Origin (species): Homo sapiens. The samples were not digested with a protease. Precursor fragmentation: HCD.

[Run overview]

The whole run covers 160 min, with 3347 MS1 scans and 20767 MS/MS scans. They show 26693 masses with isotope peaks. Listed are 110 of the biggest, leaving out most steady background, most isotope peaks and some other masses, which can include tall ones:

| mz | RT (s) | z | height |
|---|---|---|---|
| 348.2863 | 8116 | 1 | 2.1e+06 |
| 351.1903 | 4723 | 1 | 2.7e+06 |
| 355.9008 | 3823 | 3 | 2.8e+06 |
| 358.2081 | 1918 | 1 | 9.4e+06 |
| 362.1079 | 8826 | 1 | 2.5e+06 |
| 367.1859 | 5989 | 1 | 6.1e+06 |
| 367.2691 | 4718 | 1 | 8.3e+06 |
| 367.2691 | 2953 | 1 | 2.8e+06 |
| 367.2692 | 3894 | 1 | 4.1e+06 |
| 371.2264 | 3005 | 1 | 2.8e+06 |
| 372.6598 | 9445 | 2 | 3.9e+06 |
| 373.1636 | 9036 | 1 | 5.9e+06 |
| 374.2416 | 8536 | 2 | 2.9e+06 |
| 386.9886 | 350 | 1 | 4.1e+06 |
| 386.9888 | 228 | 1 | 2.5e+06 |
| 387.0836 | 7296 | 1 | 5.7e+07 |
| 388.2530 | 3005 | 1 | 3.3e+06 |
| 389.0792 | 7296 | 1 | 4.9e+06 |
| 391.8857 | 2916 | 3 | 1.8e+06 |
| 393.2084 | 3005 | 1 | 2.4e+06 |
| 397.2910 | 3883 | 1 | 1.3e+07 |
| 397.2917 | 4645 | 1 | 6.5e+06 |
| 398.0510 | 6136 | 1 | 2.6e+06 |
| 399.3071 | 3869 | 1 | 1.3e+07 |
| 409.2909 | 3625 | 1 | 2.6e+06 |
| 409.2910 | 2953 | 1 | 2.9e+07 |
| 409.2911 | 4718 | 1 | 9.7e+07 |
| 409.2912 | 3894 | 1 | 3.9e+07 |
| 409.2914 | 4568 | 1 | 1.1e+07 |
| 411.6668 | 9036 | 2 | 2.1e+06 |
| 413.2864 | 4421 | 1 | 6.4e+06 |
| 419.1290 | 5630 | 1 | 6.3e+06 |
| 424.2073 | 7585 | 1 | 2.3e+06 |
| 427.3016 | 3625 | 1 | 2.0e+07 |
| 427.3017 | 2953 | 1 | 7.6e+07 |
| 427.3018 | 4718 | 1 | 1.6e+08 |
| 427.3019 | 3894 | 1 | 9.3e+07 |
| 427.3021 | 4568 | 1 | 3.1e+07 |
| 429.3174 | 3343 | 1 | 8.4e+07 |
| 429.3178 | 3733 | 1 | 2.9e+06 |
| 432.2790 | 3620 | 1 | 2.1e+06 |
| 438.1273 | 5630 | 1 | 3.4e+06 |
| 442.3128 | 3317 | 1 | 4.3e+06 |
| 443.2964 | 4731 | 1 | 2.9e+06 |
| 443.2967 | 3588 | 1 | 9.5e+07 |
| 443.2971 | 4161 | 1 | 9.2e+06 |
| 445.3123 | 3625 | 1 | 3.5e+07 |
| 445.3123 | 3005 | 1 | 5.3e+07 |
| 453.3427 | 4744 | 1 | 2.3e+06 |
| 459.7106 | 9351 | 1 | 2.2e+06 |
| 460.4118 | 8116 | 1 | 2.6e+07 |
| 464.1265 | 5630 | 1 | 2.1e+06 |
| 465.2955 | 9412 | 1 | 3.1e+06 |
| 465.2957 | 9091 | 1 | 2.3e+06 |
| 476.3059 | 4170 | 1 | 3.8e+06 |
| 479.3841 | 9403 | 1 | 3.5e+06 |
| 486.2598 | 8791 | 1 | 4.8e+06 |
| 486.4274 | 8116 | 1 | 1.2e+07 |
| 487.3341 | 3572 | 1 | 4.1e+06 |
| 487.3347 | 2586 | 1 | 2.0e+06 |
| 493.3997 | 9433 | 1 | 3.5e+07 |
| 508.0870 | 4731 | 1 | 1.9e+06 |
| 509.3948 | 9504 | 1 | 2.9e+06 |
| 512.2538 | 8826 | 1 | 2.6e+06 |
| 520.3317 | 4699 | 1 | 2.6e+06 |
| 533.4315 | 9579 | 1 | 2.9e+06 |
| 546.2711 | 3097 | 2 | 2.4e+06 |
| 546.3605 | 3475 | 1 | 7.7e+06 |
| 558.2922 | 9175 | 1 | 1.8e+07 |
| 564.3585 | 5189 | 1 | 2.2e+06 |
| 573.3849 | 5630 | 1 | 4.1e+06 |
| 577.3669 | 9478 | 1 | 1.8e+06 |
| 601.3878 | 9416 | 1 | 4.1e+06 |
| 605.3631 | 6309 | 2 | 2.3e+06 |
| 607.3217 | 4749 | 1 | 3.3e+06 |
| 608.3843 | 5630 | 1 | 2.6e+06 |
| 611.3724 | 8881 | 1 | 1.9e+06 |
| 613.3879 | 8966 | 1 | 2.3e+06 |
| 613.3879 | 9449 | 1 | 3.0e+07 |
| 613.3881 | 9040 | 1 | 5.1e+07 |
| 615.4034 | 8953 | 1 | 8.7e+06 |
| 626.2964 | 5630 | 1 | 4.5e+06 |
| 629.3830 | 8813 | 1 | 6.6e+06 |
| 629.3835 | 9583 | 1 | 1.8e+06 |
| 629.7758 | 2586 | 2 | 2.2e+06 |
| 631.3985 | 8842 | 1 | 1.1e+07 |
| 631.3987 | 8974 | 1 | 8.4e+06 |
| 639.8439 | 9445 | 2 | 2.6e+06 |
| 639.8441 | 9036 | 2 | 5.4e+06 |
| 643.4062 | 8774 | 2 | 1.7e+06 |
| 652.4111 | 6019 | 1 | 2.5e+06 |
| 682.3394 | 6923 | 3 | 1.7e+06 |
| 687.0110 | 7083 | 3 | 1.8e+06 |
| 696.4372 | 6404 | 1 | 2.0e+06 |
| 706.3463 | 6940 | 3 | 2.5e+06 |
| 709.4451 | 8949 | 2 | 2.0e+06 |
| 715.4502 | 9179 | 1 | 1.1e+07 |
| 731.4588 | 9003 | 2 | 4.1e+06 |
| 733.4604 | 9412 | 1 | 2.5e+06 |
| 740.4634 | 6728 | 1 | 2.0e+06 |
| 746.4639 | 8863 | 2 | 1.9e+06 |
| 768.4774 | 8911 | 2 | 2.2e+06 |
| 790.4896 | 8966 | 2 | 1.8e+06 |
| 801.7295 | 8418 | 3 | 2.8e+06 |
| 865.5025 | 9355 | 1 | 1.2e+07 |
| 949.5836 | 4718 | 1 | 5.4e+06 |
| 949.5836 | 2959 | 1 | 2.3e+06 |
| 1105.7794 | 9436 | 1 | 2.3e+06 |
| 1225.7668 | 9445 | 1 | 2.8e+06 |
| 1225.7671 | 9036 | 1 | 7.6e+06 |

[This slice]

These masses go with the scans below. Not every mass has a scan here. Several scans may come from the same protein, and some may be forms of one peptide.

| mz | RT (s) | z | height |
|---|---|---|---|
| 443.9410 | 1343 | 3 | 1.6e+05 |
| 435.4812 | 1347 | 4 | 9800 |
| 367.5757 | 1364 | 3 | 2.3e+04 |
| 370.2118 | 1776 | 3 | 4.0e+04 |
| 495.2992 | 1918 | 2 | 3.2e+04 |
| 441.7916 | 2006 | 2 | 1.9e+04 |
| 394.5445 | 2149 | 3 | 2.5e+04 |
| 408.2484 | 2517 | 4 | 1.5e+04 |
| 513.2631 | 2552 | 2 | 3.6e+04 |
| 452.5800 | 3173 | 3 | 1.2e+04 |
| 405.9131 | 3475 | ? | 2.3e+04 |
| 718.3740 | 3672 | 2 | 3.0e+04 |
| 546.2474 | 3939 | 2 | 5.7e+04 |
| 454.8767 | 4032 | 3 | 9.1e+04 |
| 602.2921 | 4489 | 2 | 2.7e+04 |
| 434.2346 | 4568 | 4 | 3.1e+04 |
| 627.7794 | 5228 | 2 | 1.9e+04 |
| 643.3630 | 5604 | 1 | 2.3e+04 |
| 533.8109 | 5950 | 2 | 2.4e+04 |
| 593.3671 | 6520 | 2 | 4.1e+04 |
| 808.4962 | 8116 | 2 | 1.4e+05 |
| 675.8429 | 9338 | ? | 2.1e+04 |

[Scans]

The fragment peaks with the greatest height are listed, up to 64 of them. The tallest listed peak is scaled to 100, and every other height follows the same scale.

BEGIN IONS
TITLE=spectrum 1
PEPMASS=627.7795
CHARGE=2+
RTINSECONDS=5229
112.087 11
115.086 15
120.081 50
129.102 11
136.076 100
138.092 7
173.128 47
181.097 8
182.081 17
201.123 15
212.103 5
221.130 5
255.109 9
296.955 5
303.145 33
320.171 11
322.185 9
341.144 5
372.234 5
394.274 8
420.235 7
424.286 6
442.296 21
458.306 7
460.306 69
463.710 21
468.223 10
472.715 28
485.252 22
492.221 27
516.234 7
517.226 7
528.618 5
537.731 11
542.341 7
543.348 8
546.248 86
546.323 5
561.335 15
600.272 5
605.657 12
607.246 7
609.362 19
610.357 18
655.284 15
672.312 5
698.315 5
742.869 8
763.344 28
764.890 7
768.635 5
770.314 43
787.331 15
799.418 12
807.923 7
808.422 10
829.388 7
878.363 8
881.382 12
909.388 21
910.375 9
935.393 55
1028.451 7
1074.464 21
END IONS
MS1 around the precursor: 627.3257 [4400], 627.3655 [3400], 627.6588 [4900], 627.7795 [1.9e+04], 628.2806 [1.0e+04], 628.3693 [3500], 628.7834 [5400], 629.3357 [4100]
Fragment matches: 112.09 -> R-NH3 immonium, 120.08 -> F immonium, 136.08 -> Y immonium, 182.08 -> y1, 303.15 -> b2-NH3, 320.17 -> b2, 463.71 -> b7++, 468.22 -> y3-NH3, 485.25 -> y3, 492.22 -> b4, 537.73 -> y8-NH3++, 546.25 -> y8++, 600.27 -> y4, 655.28 -> b5, 763.34 -> y5, 770.31 -> b6, 878.36 -> y6, 909.39 -> b7-NH3, 935.39 -> y7, 1074.46 -> y8-NH3
Peptide: YRGDYDRFY (confident)

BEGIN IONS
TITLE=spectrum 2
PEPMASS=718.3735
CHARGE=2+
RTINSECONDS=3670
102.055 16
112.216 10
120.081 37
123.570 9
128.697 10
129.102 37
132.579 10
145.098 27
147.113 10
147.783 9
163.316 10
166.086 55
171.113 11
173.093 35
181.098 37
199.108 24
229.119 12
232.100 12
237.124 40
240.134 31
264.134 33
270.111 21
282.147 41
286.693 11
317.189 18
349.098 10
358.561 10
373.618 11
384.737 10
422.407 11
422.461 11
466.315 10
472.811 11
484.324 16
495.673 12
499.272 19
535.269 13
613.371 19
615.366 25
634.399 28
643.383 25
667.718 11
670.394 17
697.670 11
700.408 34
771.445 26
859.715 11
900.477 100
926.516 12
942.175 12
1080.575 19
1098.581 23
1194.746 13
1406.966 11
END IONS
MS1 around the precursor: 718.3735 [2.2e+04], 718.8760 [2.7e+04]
Fragment matches: 102.06 -> E immonium, 120.08 -> F immonium, 166.09 -> y1, 237.12 -> y2, 240.13 -> b2-NH3, 466.32 -> b4-H2O, 484.32 -> b4, 499.27 -> b9++, 613.37 -> b5, 670.39 -> b6, 771.45 -> b7, 900.48 -> b8, 1080.58 -> b10-H2O, 1098.58 -> b10
Peptide: KQKVEGTEPTTAF (confident)

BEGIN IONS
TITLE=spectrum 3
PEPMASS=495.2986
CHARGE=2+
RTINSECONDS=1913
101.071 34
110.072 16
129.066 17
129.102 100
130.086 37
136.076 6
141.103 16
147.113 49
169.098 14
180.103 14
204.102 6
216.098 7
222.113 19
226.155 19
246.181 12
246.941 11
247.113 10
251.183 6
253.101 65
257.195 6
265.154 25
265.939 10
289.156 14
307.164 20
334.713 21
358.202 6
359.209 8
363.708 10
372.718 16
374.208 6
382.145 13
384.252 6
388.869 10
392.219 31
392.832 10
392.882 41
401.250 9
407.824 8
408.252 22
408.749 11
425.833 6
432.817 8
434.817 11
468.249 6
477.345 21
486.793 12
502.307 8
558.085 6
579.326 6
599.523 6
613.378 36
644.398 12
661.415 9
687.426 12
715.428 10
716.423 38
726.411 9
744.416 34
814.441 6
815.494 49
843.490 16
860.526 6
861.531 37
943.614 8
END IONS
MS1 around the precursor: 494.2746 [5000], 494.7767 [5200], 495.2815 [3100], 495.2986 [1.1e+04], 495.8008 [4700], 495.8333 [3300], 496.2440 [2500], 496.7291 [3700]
Fragment matches: 101.07 -> a2, 129.07 -> b2, 129.10 -> y1-H2O, 130.09 -> y1-NH3, 147.11 -> y1, 216.10 -> b3, 246.18 -> y2, 359.21 -> y3-H2O, 363.71 -> b7-H2O++, 372.72 -> b7++, 468.25 -> b5-NH3, 486.79 -> p-NH3++, 613.38 -> b6, 644.40 -> y5-NH3, 661.42 -> y5, 716.42 -> a7, 726.41 -> b7-H2O, 744.42 -> b7, 815.49 -> a8, 843.49 -> b8, 861.53 -> y7
Peptide: GASLRKMVK (confident)

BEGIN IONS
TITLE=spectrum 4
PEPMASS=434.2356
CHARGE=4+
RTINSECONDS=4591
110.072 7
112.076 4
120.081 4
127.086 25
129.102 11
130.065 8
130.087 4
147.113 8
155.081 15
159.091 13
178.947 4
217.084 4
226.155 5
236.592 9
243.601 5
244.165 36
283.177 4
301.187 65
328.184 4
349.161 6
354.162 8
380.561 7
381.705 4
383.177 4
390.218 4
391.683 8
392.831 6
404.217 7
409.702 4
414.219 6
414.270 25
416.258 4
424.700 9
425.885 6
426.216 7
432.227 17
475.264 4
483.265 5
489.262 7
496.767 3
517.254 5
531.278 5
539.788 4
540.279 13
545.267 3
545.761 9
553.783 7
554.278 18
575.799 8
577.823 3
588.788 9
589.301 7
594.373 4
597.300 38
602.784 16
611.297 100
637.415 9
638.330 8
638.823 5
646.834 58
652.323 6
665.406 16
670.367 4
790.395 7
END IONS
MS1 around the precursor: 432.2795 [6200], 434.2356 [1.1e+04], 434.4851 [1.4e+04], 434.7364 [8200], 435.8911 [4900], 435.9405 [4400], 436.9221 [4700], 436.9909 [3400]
Fragment matches: 110.07 -> H immonium, 127.09 -> internal-GP-CO, 129.10 -> y1-H2O, 130.09 -> y1-NH3, 147.11 -> y1, 155.08 -> internal-GP, 159.09 -> W immonium, 217.08 -> a2, 226.16 -> y2-H2O, 244.17 -> y2, 283.18 -> y3-H2O, 301.19 -> y3, 404.22 -> b6++, 414.27 -> y4, 517.25 -> b8-NH3++, 545.27 -> b9-H2O++, 545.76 -> b9-NH3++, 554.28 -> b9++, 602.78 -> b10-NH3++, 611.30 -> b10++, 652.32 -> b11-NH3++, 670.37 -> b5, 790.40 -> b6-NH3
Peptide: DEIRRHWGGNVLGPK (confident)

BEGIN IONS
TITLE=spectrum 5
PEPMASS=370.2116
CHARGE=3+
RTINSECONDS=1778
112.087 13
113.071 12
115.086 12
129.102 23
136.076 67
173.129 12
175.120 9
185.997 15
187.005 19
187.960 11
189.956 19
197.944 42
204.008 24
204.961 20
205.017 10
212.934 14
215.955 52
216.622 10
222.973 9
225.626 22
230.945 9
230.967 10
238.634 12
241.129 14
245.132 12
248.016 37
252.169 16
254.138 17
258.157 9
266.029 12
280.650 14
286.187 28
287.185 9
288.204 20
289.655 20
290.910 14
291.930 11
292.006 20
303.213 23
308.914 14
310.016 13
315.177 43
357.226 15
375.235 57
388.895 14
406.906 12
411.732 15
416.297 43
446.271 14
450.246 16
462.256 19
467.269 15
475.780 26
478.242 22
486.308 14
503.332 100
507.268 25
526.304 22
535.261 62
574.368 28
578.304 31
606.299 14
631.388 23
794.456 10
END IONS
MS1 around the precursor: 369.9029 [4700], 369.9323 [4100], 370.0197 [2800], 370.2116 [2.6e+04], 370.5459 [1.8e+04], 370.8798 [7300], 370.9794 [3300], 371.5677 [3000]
Fragment matches: 112.09 -> R-NH3 immonium, 129.10 -> y1-H2O, 136.08 -> Y immonium, 252.17 -> y4++, 258.16 -> internal-TR, 286.19 -> y2-NH3, 287.19 -> a3, 303.21 -> y2, 315.18 -> b3, 357.23 -> internal-SLR, 416.30 -> y3, 450.25 -> a4, 467.27 -> y8-NH3++, 475.78 -> y8++, 478.24 -> b4, 486.31 -> y4-NH3, 503.33 -> y4, 507.27 -> a5, 526.30 -> y9++, 535.26 -> b5, 574.37 -> y5, 578.30 -> a6, 606.30 -> b6, 631.39 -> y6, 794.46 -> y7
Peptide: GTRYGASLRK (confident)

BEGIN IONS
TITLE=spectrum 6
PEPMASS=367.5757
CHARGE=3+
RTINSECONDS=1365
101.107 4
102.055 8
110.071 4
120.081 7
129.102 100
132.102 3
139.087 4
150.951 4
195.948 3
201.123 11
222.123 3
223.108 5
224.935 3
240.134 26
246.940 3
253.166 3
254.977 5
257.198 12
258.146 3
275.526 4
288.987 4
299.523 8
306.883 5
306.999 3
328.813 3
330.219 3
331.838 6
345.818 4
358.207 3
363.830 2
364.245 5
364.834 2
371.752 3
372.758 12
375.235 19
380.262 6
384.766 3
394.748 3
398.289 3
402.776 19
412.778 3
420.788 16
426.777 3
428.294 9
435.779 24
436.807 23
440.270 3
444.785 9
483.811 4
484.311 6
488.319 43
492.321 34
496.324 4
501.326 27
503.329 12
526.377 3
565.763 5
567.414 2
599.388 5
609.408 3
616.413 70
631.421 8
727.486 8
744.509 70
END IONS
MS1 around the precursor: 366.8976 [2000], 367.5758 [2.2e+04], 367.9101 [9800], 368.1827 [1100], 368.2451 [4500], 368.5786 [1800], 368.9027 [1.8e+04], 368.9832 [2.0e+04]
Fragment matches: 101.11 -> K immonium, 102.06 -> E immonium, 132.10 -> y1, 201.12 -> a2, 240.13 -> internal-EK-H2O, 257.20 -> internal-KK, 258.15 -> internal-EK, 358.21 -> y3-NH3, 364.25 -> y6-NH3++, 372.76 -> y6++, 375.24 -> y3, 398.29 -> internal-KIR, 428.29 -> y7-NH3++, 436.81 -> y7++, 488.32 -> y4, 492.32 -> y8-H2O++, 501.33 -> y8++, 599.39 -> y5-NH3, 616.41 -> y5, 727.49 -> y6-NH3, 744.51 -> y6
Peptide: VEKKKIRSL (confident)

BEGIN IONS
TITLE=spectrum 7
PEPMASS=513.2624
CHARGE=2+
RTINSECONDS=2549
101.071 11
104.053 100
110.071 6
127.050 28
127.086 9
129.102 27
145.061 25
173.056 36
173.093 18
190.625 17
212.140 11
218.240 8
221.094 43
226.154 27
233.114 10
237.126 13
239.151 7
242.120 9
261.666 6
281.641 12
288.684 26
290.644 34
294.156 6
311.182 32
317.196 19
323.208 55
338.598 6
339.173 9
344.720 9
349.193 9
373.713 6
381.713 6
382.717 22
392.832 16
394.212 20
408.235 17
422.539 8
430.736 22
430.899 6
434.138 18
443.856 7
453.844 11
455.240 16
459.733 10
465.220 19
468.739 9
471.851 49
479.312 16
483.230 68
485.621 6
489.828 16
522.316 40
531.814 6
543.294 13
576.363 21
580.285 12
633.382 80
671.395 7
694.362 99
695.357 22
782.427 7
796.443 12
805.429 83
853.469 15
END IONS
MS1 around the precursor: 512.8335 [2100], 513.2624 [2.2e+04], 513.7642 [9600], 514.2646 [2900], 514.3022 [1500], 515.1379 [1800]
Fragment matches: 104.05 -> M immonium, 145.06 -> a2, 173.06 -> b2, 221.09 -> y2, 233.11 -> b5-H2O++, 242.12 -> b5++, 281.64 -> b6-H2O++, 290.64 -> b6++, 311.18 -> internal-GPR, 323.21 -> internal-PPK, 339.17 -> b7++, 349.19 -> y3, 394.21 -> b8-H2O++, 408.24 -> internal-GPRP, 459.73 -> b9-H2O++, 465.22 -> b5-H2O, 468.74 -> b9++, 483.23 -> b5, 543.29 -> y5, 576.36 -> internal-PRPPK, 580.29 -> b6, 796.44 -> y7, 805.43 -> b8, 853.47 -> y8
Peptide: GDGPRPPKMA (confident)

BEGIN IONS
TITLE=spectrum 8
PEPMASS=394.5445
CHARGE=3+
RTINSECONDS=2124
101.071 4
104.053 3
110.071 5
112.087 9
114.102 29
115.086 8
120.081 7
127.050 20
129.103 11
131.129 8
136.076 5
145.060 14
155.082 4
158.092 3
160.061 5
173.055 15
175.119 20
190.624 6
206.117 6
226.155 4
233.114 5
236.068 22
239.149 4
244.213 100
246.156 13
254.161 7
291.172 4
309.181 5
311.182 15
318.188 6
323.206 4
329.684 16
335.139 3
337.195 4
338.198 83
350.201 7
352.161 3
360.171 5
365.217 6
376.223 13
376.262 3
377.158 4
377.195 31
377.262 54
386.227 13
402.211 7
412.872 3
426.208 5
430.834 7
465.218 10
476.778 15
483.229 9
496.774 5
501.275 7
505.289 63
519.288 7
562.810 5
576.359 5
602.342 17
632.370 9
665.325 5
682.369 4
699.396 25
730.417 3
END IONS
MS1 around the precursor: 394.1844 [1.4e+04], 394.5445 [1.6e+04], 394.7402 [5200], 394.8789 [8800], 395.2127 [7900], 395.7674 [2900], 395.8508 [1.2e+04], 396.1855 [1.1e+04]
Relative to scan 7, this peptide measures about 156.10 Da heavier. Shared peaks include that scan's b2 and b5. Shifted by that mass: scan 7's y2 to 377.20 (y3 here), y3 to 505.29 (y4 here), y5 to 699.40 (y6 here).
Fragment matches: 104.05 -> M immonium, 112.09 -> R-NH3 immonium, 145.06 -> a2, 158.09 -> y1-NH3, 173.06 -> b2, 175.12 -> y1, 233.11 -> b5-H2O++, 246.16 -> y2, 311.18 -> internal-GPR, 318.19 -> y8+++, 323.21 -> internal-PPK, 337.20 -> y9+++, 350.20 -> y6++, 360.17 -> y3-NH3, 377.20 -> y3, 426.21 -> internal-DGPR, 465.22 -> b5-H2O, 476.78 -> y8++, 483.23 -> b5, 496.77 -> y9-NH3++, 505.29 -> y4, 576.36 -> internal-PRPPK, 602.34 -> y5, 682.37 -> y6-NH3, 699.40 -> y6
Peptide: GDGPRPPKMAR (confident)

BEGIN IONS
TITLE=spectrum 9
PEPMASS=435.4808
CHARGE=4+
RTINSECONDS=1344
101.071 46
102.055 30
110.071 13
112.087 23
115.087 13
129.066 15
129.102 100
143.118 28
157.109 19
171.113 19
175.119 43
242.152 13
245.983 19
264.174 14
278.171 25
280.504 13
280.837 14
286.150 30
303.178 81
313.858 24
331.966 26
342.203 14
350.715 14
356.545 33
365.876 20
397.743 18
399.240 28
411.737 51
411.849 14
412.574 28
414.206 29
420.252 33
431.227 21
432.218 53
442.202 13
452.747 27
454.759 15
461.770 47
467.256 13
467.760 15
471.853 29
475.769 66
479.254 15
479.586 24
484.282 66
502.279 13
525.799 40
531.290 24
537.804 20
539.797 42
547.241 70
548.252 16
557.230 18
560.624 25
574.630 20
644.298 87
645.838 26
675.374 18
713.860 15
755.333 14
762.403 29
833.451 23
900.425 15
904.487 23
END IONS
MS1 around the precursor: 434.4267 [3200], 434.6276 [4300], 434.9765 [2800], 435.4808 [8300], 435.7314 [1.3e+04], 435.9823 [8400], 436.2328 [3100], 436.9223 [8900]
Fragment matches: 101.07 -> Q immonium, 102.06 -> E immonium, 112.09 -> R-NH3 immonium, 157.11 -> b2++, 175.12 -> y1, 278.17 -> b4++, 280.50 -> b6+++, 280.84 -> b6+++ isotope, 286.15 -> y2-NH3, 303.18 -> y2, 342.20 -> b5++, 365.88 -> b8+++, 411.74 -> b6-NH3++, 414.21 -> y3-H2O, 420.25 -> b6++, 431.23 -> p-NH3++++, 432.22 -> y3, 442.20 -> y7-NH3++, 475.77 -> b7-NH3++, 479.59 -> b11+++, 484.28 -> b7++, 539.80 -> b8-NH3++, 547.24 -> y4, 644.30 -> y5, 645.84 -> b10-NH3++, 713.86 -> y11++, 755.33 -> y6-NH3, 900.43 -> y7
Peptide: RRLEQRQQPDEQR (confident)

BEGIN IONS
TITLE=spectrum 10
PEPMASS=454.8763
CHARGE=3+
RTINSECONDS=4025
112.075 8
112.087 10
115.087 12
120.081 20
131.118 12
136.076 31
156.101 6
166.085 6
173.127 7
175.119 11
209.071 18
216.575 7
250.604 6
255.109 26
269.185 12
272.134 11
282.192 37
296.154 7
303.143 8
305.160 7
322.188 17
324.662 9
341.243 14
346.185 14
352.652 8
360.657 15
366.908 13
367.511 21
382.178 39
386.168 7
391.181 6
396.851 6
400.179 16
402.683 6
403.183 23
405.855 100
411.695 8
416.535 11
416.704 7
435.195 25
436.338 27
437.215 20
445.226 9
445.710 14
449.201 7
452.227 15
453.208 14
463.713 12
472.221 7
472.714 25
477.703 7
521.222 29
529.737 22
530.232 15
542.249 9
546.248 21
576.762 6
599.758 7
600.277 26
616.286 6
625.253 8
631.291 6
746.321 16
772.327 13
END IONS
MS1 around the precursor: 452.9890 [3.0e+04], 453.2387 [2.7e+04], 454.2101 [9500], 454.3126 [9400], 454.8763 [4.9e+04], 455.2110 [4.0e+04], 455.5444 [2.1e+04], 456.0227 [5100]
Fragment matches: 112.09 -> R-NH3 immonium, 120.08 -> F immonium, 136.08 -> Y immonium, 166.09 -> y1, 255.11 -> b2-NH3, 272.13 -> b2, 296.15 -> b4++, 305.16 -> y2-NH3, 322.19 -> y2, 324.66 -> b5++, 382.18 -> b6++, 416.54 -> y9+++, 435.20 -> b3, 437.22 -> y3, 449.20 -> p-NH3+++, 463.71 -> b7++, 521.22 -> b8++, 546.25 -> y8++, 600.28 -> y4, 631.29 -> b5-NH3, 746.32 -> b6-NH3, 772.33 -> y6
Peptide: DRYRGDYDRF (confident)

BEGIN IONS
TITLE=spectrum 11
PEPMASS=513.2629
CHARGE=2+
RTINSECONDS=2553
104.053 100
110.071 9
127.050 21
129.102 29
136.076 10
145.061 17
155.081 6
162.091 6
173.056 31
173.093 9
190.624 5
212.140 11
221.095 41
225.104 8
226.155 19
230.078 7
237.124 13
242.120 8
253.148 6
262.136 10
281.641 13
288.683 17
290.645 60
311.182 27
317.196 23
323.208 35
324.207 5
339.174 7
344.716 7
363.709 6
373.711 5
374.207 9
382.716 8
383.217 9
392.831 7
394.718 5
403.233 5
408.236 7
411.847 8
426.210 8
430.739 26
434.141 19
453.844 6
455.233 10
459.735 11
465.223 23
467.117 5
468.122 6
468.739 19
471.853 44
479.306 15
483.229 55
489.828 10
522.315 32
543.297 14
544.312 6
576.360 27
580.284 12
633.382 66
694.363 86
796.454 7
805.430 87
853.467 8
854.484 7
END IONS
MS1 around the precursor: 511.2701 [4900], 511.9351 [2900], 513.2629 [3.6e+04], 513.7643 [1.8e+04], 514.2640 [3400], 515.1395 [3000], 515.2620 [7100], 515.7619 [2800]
The same precursor as scan 7 and at about the same time. Recurring here: that scan's b6++, b7++, b8, b9++, y2, y5, y7 and y8.
Fragment matches: 104.05 -> M immonium, 145.06 -> a2, 155.08 -> internal-GP, 173.06 -> b2, 221.10 -> y2, 226.16 -> internal-PK, 230.08 -> b3, 242.12 -> b5++, 281.64 -> b6-H2O++, 290.65 -> b6++, 311.18 -> internal-GPR, 323.21 -> internal-PPK, 339.17 -> b7++, 408.24 -> internal-GPRP, 426.21 -> internal-DGPR, 455.23 -> a5, 459.74 -> b9-H2O++, 465.22 -> b5-H2O, 468.74 -> b9++, 479.31 -> internal-RPPK, 483.23 -> b5, 543.30 -> y5, 576.36 -> internal-PRPPK, 580.28 -> b6, 796.45 -> y7, 805.43 -> b8, 853.47 -> y8
Peptide: GDGPRPPKMA (confident)

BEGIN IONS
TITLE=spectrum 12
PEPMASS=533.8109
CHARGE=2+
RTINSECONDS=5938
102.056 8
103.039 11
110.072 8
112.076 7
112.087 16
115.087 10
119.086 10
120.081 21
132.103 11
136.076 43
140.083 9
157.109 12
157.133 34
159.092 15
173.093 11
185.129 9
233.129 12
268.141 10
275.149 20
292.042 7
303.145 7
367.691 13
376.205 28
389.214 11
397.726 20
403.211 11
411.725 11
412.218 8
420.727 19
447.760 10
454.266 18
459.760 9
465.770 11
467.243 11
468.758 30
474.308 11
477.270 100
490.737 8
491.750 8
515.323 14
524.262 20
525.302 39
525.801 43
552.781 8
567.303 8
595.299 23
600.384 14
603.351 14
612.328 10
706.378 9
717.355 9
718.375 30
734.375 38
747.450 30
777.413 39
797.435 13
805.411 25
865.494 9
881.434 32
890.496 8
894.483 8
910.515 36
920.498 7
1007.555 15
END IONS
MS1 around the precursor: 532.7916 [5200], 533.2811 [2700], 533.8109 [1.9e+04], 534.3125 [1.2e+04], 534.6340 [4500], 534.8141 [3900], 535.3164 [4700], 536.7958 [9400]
Fragment matches: 112.09 -> R-NH3 immonium, 120.08 -> F immonium, 132.10 -> y1, 136.08 -> Y immonium, 303.15 -> b2-NH3, 367.69 -> b6-NH3++, 376.21 -> b6++, 403.21 -> b7-NH3++, 411.73 -> b7++, 467.24 -> b3, 524.26 -> b4, 525.30 -> p-NH3++, 525.80 -> p-NH3++ isotope, 567.30 -> a5, 595.30 -> b5, 600.38 -> y6, 734.38 -> b6-NH3, 747.45 -> y7, 805.41 -> b7-NH3, 910.52 -> y8
Peptide: RYFGARAIL (confident)

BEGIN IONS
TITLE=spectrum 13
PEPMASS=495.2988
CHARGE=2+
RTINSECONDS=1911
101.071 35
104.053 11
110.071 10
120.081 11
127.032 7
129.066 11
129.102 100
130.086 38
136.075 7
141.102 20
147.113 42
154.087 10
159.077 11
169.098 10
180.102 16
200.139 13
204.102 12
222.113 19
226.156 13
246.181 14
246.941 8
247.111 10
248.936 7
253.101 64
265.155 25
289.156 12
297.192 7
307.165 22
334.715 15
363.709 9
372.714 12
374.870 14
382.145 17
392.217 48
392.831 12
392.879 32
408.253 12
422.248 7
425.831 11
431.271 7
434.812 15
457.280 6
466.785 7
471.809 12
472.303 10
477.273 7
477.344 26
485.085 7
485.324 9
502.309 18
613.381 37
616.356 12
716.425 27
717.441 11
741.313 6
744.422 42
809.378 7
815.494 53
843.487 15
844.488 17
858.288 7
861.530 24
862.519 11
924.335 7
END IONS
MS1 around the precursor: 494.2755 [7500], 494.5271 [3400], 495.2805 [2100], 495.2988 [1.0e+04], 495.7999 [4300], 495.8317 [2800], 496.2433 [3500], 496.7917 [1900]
Same precursor as scan 3 and at about the same time. The peaks in common include that scan's b2, b6, b7, b7++, b8, y1, y2 and y7.
Fragment matches: 101.07 -> a2, 104.05 -> M immonium, 129.07 -> b2, 129.10 -> y1-H2O, 130.09 -> y1-NH3, 147.11 -> y1, 246.18 -> y2, 363.71 -> b7-H2O++, 372.71 -> b7++, 422.25 -> b8++, 431.27 -> y7++, 466.79 -> y8++, 613.38 -> b6, 716.43 -> a7, 744.42 -> b7, 815.49 -> a8, 843.49 -> b8, 861.53 -> y7
Peptide: GASLRKMVK (fairly confident)

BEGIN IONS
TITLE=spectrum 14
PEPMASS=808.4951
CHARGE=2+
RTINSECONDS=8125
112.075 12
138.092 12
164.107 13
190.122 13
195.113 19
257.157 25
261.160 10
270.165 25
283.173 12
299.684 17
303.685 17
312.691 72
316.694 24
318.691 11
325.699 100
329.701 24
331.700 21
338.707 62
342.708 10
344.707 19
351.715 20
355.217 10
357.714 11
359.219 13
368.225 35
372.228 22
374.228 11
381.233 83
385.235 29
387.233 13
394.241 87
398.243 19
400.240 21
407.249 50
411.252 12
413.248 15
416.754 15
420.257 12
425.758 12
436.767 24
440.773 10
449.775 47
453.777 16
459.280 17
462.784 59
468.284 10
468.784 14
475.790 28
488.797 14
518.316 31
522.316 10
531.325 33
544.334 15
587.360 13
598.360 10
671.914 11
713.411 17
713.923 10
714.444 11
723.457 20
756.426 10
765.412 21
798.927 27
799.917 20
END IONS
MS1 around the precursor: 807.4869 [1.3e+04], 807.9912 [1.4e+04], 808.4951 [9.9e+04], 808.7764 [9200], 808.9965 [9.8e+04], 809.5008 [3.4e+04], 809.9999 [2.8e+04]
Fragment matches: -
Peptide: unidentified

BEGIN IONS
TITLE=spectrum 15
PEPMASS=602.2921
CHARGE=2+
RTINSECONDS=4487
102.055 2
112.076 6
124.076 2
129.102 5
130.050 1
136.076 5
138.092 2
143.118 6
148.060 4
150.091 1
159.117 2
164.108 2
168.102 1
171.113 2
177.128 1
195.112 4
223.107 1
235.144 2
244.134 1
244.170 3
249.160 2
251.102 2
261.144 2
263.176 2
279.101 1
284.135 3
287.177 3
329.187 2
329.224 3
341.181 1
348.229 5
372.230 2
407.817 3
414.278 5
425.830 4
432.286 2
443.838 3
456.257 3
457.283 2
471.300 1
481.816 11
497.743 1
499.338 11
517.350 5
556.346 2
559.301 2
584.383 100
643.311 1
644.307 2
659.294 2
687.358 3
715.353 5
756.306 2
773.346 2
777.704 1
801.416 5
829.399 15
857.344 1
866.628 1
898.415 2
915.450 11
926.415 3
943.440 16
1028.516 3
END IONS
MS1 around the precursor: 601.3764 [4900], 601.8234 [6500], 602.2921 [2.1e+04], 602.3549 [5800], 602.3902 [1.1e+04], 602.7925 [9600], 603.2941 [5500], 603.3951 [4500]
Fragment matches: 102.06 -> E immonium, 130.05 -> y1-H2O, 143.12 -> a2, 148.06 -> y1, 171.11 -> b2, 261.14 -> y2, 456.26 -> b4, 687.36 -> a7, 715.35 -> b7, 829.40 -> b8, 915.45 -> a9, 926.42 -> b9-NH3, 943.44 -> b9
Peptide: GLERMGANNLE (confident)

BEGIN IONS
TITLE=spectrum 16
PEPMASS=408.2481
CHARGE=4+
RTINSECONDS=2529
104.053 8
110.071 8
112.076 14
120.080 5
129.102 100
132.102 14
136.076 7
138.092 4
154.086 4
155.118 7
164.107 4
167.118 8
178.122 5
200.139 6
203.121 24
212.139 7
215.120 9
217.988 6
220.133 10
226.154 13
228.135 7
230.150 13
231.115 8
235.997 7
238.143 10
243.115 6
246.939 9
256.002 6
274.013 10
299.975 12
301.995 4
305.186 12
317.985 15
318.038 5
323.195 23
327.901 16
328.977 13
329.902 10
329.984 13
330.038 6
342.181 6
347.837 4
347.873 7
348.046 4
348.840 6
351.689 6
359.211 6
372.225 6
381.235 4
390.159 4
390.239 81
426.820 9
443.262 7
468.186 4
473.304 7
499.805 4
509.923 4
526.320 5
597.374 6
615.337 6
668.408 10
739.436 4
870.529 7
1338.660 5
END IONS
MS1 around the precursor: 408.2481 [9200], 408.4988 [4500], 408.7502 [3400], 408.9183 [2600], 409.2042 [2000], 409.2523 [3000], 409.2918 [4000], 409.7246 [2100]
Fragment matches: 104.05 -> M immonium, 132.10 -> y1, 243.12 -> b2-NH3, 323.20 -> y7++, 342.18 -> b3-NH3, 359.21 -> b3, 473.30 -> y5, 870.53 -> y9
Peptide: KMVATTKPKATAKAAL (fairly confident)

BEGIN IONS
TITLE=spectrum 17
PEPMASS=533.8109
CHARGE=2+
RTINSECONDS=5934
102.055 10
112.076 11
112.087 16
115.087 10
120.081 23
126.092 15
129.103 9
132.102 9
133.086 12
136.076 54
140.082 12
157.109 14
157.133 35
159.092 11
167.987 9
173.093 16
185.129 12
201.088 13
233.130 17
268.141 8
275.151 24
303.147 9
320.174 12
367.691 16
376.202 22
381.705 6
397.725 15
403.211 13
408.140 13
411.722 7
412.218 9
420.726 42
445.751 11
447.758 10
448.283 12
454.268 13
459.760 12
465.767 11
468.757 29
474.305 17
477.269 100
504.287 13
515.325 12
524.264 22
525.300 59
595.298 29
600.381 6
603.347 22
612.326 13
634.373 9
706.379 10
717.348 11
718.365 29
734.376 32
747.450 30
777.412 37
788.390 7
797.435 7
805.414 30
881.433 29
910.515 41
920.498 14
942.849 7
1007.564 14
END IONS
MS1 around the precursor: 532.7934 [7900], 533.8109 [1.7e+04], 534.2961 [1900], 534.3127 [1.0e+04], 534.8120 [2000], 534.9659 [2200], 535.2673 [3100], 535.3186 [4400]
The same precursor as scan 12 and at about the same time. Recurring here: scan 12's b4, b5, b6++, b7++, y1, y6, y7 and y8.
Fragment matches: 112.09 -> R-NH3 immonium, 120.08 -> F immonium, 132.10 -> y1, 136.08 -> Y immonium, 303.15 -> b2-NH3, 320.17 -> b2, 367.69 -> b6-NH3++, 376.20 -> b6++, 403.21 -> b7-NH3++, 411.72 -> b7++, 524.26 -> b4, 525.30 -> p-NH3++, 595.30 -> b5, 600.38 -> y6, 734.38 -> b6-NH3, 747.45 -> y7, 805.41 -> b7-NH3, 910.52 -> y8
Peptide: RYFGARAIL (confident)

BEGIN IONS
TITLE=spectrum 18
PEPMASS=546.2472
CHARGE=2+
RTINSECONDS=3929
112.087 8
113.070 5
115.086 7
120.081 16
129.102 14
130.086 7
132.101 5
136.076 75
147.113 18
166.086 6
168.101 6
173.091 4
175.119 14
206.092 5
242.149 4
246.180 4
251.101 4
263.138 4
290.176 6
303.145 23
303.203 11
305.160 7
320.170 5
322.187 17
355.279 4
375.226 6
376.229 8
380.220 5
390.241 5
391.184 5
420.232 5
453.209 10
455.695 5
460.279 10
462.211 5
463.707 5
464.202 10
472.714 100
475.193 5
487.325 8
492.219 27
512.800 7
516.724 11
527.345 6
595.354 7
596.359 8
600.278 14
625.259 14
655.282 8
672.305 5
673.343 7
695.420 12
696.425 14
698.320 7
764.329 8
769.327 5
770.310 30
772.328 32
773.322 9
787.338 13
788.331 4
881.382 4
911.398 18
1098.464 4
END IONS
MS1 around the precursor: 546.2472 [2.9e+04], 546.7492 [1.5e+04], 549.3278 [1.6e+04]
Relative to scan 1, this peptide measures about 163.06 Da lighter. The peaks in common include that scan's b2, b4, b5, b6 and b7++. Shifted by that mass: scan 1's y3 to 322.19 (y2 here), y5 to 600.28 (y4 here), y7 to 772.33 (y6 here).
Fragment matches: 112.09 -> R-NH3 immonium, 120.08 -> F immonium, 136.08 -> Y immonium, 166.09 -> y1, 303.15 -> b2-NH3, 305.16 -> y2-NH3, 320.17 -> b2, 322.19 -> y2, 463.71 -> b7++, 475.19 -> b4-NH3, 492.22 -> b4, 600.28 -> y4, 655.28 -> b5, 770.31 -> b6, 772.33 -> y6, 911.40 -> y7-NH3
Peptide: YRGDYDRF (confident)

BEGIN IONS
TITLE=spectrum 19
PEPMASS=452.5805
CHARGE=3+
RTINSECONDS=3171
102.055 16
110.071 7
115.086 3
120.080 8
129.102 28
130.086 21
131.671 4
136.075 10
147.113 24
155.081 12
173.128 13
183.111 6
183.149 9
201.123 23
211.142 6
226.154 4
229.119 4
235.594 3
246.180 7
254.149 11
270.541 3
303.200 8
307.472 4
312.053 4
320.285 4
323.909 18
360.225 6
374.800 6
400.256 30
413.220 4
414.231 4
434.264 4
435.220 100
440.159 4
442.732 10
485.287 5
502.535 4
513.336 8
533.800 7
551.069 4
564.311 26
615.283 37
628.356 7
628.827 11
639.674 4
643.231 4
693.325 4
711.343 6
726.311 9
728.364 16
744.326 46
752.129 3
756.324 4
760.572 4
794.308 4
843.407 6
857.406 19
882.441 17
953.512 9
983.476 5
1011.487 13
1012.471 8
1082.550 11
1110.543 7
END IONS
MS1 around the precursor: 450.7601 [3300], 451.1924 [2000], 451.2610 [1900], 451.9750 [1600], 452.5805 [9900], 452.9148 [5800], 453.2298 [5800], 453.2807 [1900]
Fragment matches: 102.06 -> E immonium, 129.10 -> y1-H2O, 130.09 -> y1-NH3, 147.11 -> y1, 201.12 -> a2, 229.12 -> b2, 246.18 -> y2, 254.15 -> internal-PGV, 303.20 -> y3, 400.26 -> y4, 513.34 -> y5, 564.31 -> y11++, 628.36 -> y6, 628.83 -> y12++, 711.34 -> b7-NH3, 728.36 -> b7, 843.41 -> b8, 1082.55 -> a11, 1110.54 -> b11
Peptide: VEGGRTQDLPGVK (confident)

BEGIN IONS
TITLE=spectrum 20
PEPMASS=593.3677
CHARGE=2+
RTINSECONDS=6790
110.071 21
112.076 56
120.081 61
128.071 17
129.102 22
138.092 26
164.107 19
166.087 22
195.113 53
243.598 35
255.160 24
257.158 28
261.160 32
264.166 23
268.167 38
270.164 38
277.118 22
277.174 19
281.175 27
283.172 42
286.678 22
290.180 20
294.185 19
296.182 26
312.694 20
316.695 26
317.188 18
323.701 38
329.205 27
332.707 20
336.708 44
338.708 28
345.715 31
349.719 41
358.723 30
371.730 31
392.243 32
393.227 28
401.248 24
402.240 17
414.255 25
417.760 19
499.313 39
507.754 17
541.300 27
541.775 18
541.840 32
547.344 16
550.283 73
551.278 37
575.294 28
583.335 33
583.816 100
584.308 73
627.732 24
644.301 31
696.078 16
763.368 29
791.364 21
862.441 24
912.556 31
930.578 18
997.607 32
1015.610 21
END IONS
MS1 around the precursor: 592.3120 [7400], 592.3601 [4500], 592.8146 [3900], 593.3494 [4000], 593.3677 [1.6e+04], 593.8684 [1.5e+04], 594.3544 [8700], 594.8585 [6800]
Fragment matches: -
Peptide: not identified

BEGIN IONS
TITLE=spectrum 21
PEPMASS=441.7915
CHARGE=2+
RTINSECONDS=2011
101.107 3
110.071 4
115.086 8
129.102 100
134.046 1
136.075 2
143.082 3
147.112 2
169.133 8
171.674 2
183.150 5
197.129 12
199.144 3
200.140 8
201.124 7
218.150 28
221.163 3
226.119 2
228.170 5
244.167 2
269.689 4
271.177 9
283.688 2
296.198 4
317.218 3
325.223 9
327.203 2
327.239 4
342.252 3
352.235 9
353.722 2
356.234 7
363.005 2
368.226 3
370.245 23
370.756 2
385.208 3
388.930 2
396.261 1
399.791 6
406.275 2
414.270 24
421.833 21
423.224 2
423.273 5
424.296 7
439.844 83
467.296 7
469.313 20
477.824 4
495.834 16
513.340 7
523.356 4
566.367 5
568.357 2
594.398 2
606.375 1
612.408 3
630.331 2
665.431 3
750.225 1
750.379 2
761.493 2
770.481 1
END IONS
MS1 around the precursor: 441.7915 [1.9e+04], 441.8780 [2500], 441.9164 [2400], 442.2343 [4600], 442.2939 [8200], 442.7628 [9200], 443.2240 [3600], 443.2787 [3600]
Fragment matches: 101.11 -> K immonium, 115.09 -> a2, 143.08 -> b2, 200.14 -> y2-H2O, 201.12 -> y2-NH3, 218.15 -> y2, 271.18 -> b3, 283.69 -> b6++, 296.20 -> internal-VVP, 317.22 -> y3, 325.22 -> internal-PVK, 327.24 -> internal-KVV, 342.25 -> a4, 352.24 -> b4-H2O, 370.25 -> b4, 370.76 -> y7++, 396.26 -> y4-H2O, 406.28 -> y8++, 414.27 -> y4, 469.31 -> b5, 513.34 -> y5, 566.37 -> b6, 612.41 -> y6, 665.43 -> b7
Peptide: AAKVVPVKA (confident)

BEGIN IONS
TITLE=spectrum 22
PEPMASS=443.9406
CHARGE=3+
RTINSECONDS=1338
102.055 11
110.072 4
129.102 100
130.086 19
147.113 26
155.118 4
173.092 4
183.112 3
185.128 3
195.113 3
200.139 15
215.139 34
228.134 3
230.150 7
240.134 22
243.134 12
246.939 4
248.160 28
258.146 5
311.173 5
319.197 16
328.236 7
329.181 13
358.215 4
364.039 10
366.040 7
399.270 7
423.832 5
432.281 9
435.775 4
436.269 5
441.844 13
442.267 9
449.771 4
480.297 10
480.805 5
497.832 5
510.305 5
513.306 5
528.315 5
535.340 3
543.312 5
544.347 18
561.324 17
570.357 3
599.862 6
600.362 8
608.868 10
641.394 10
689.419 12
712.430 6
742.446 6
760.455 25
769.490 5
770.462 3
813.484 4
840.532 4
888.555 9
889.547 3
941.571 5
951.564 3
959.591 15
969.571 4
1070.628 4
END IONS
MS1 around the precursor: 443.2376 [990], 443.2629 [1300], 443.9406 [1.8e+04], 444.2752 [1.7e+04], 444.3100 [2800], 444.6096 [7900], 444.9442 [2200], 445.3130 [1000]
Fragment matches: 102.06 -> E immonium, 129.10 -> y1-H2O, 130.09 -> y1-NH3, 147.11 -> y1, 173.09 -> internal-AT, 185.13 -> internal-LA, 200.14 -> internal-KA, 215.14 -> a2, 230.15 -> y2-H2O, 240.13 -> internal-EK-H2O, 243.13 -> b2, 248.16 -> y2, 258.15 -> internal-EK, 311.17 -> internal-EKA-H2O, 319.20 -> y3, 328.24 -> internal-KAK, 329.18 -> internal-EKA, 399.27 -> internal-KAKA, 432.28 -> y4, 435.78 -> y8-H2O++, 436.27 -> y8-NH3++, 442.27 -> b4, 449.77 -> b8++, 480.30 -> y9++, 535.34 -> y10-H2O++, 543.31 -> y5-H2O, 544.35 -> y10++, 561.32 -> y5, 570.36 -> b5, 599.86 -> y11-H2O++, 600.36 -> y11-H2O++ isotope, 608.87 -> y11++, 641.39 -> b6, 689.42 -> y6, 742.45 -> y7-H2O, 760.46 -> y7, 769.49 -> b7, 888.56 -> y8, 941.57 -> y9-H2O, 959.59 -> y9
Peptide: LEKAKAKELATK (confident)

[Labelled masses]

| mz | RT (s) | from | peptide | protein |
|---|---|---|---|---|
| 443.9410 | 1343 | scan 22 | LEKAKAKELATK | RPL7A |
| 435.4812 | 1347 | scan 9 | RRLEQRQQPDEQR | HNRNPL |
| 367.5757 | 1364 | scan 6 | VEKKKIRSL | MRPL33 |
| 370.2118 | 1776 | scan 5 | GTRYGASLRK | RPL37A |
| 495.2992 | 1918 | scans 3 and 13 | GASLRKMVK | RPL37A |
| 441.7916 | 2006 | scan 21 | AAKVVPVKA | NCL |
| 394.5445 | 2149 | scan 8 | GDGPRPPKMAR | DHX9 |
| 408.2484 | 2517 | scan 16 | KMVATTKPKATAKAAL | NOLC1 |
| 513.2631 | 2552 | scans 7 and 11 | GDGPRPPKMA | DHX9 |
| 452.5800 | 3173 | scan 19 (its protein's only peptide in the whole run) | VEGGRTQDLPGVK | MRPS12 (rests on one peptide) |
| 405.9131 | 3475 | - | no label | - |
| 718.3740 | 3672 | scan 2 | KQKVEGTEPTTAF | NCL |
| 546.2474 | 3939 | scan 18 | YRGDYDRF | HNRNPUL2 |
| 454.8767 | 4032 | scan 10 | DRYRGDYDRF | HNRNPUL2 |
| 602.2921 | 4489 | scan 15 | GLERMGANNLE | HNRNPM |
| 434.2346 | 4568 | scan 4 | DEIRRHWGGNVLGPK | RPL7A |
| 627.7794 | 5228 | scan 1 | YRGDYDRFY | HNRNPUL2 |
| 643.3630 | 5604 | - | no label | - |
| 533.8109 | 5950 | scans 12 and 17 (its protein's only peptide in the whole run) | RYFGARAIL | TCF25 (rests on one peptide) |
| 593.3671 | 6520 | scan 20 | no label | - |
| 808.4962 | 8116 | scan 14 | no label | - |
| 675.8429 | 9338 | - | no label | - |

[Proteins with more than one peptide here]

- Scans 1, 10 and 18: 3 peptides of Heterogeneous nuclear ribonucleoprotein U-like protein 2 (HNRNPUL2, Q1KMD3). These scans cover residues 692-702 of its 747 residues.
- Scans 2 and 21: 2 peptides of Nucleolin (NCL, P19338). These scans cover residues 221-229 and 295-307 of its 710 residues.
- Scans 3, 5 and 13: 2 peptides of Large ribosomal subunit protein eL43 (RPL37A, P61513). These scans cover residues 15-27 of its 92 residues.
- Scans 4 and 22: 2 peptides of Large ribosomal subunit protein eL8 (RPL7A, P62424). These scans cover residues 231-245 and 253-264 of its 266 residues.
- Scans 7, 8 and 11: 2 peptides of ATP-dependent RNA helicase A (DHX9, Q08211). These scans cover residues 1156-1166 of its 1270 residues.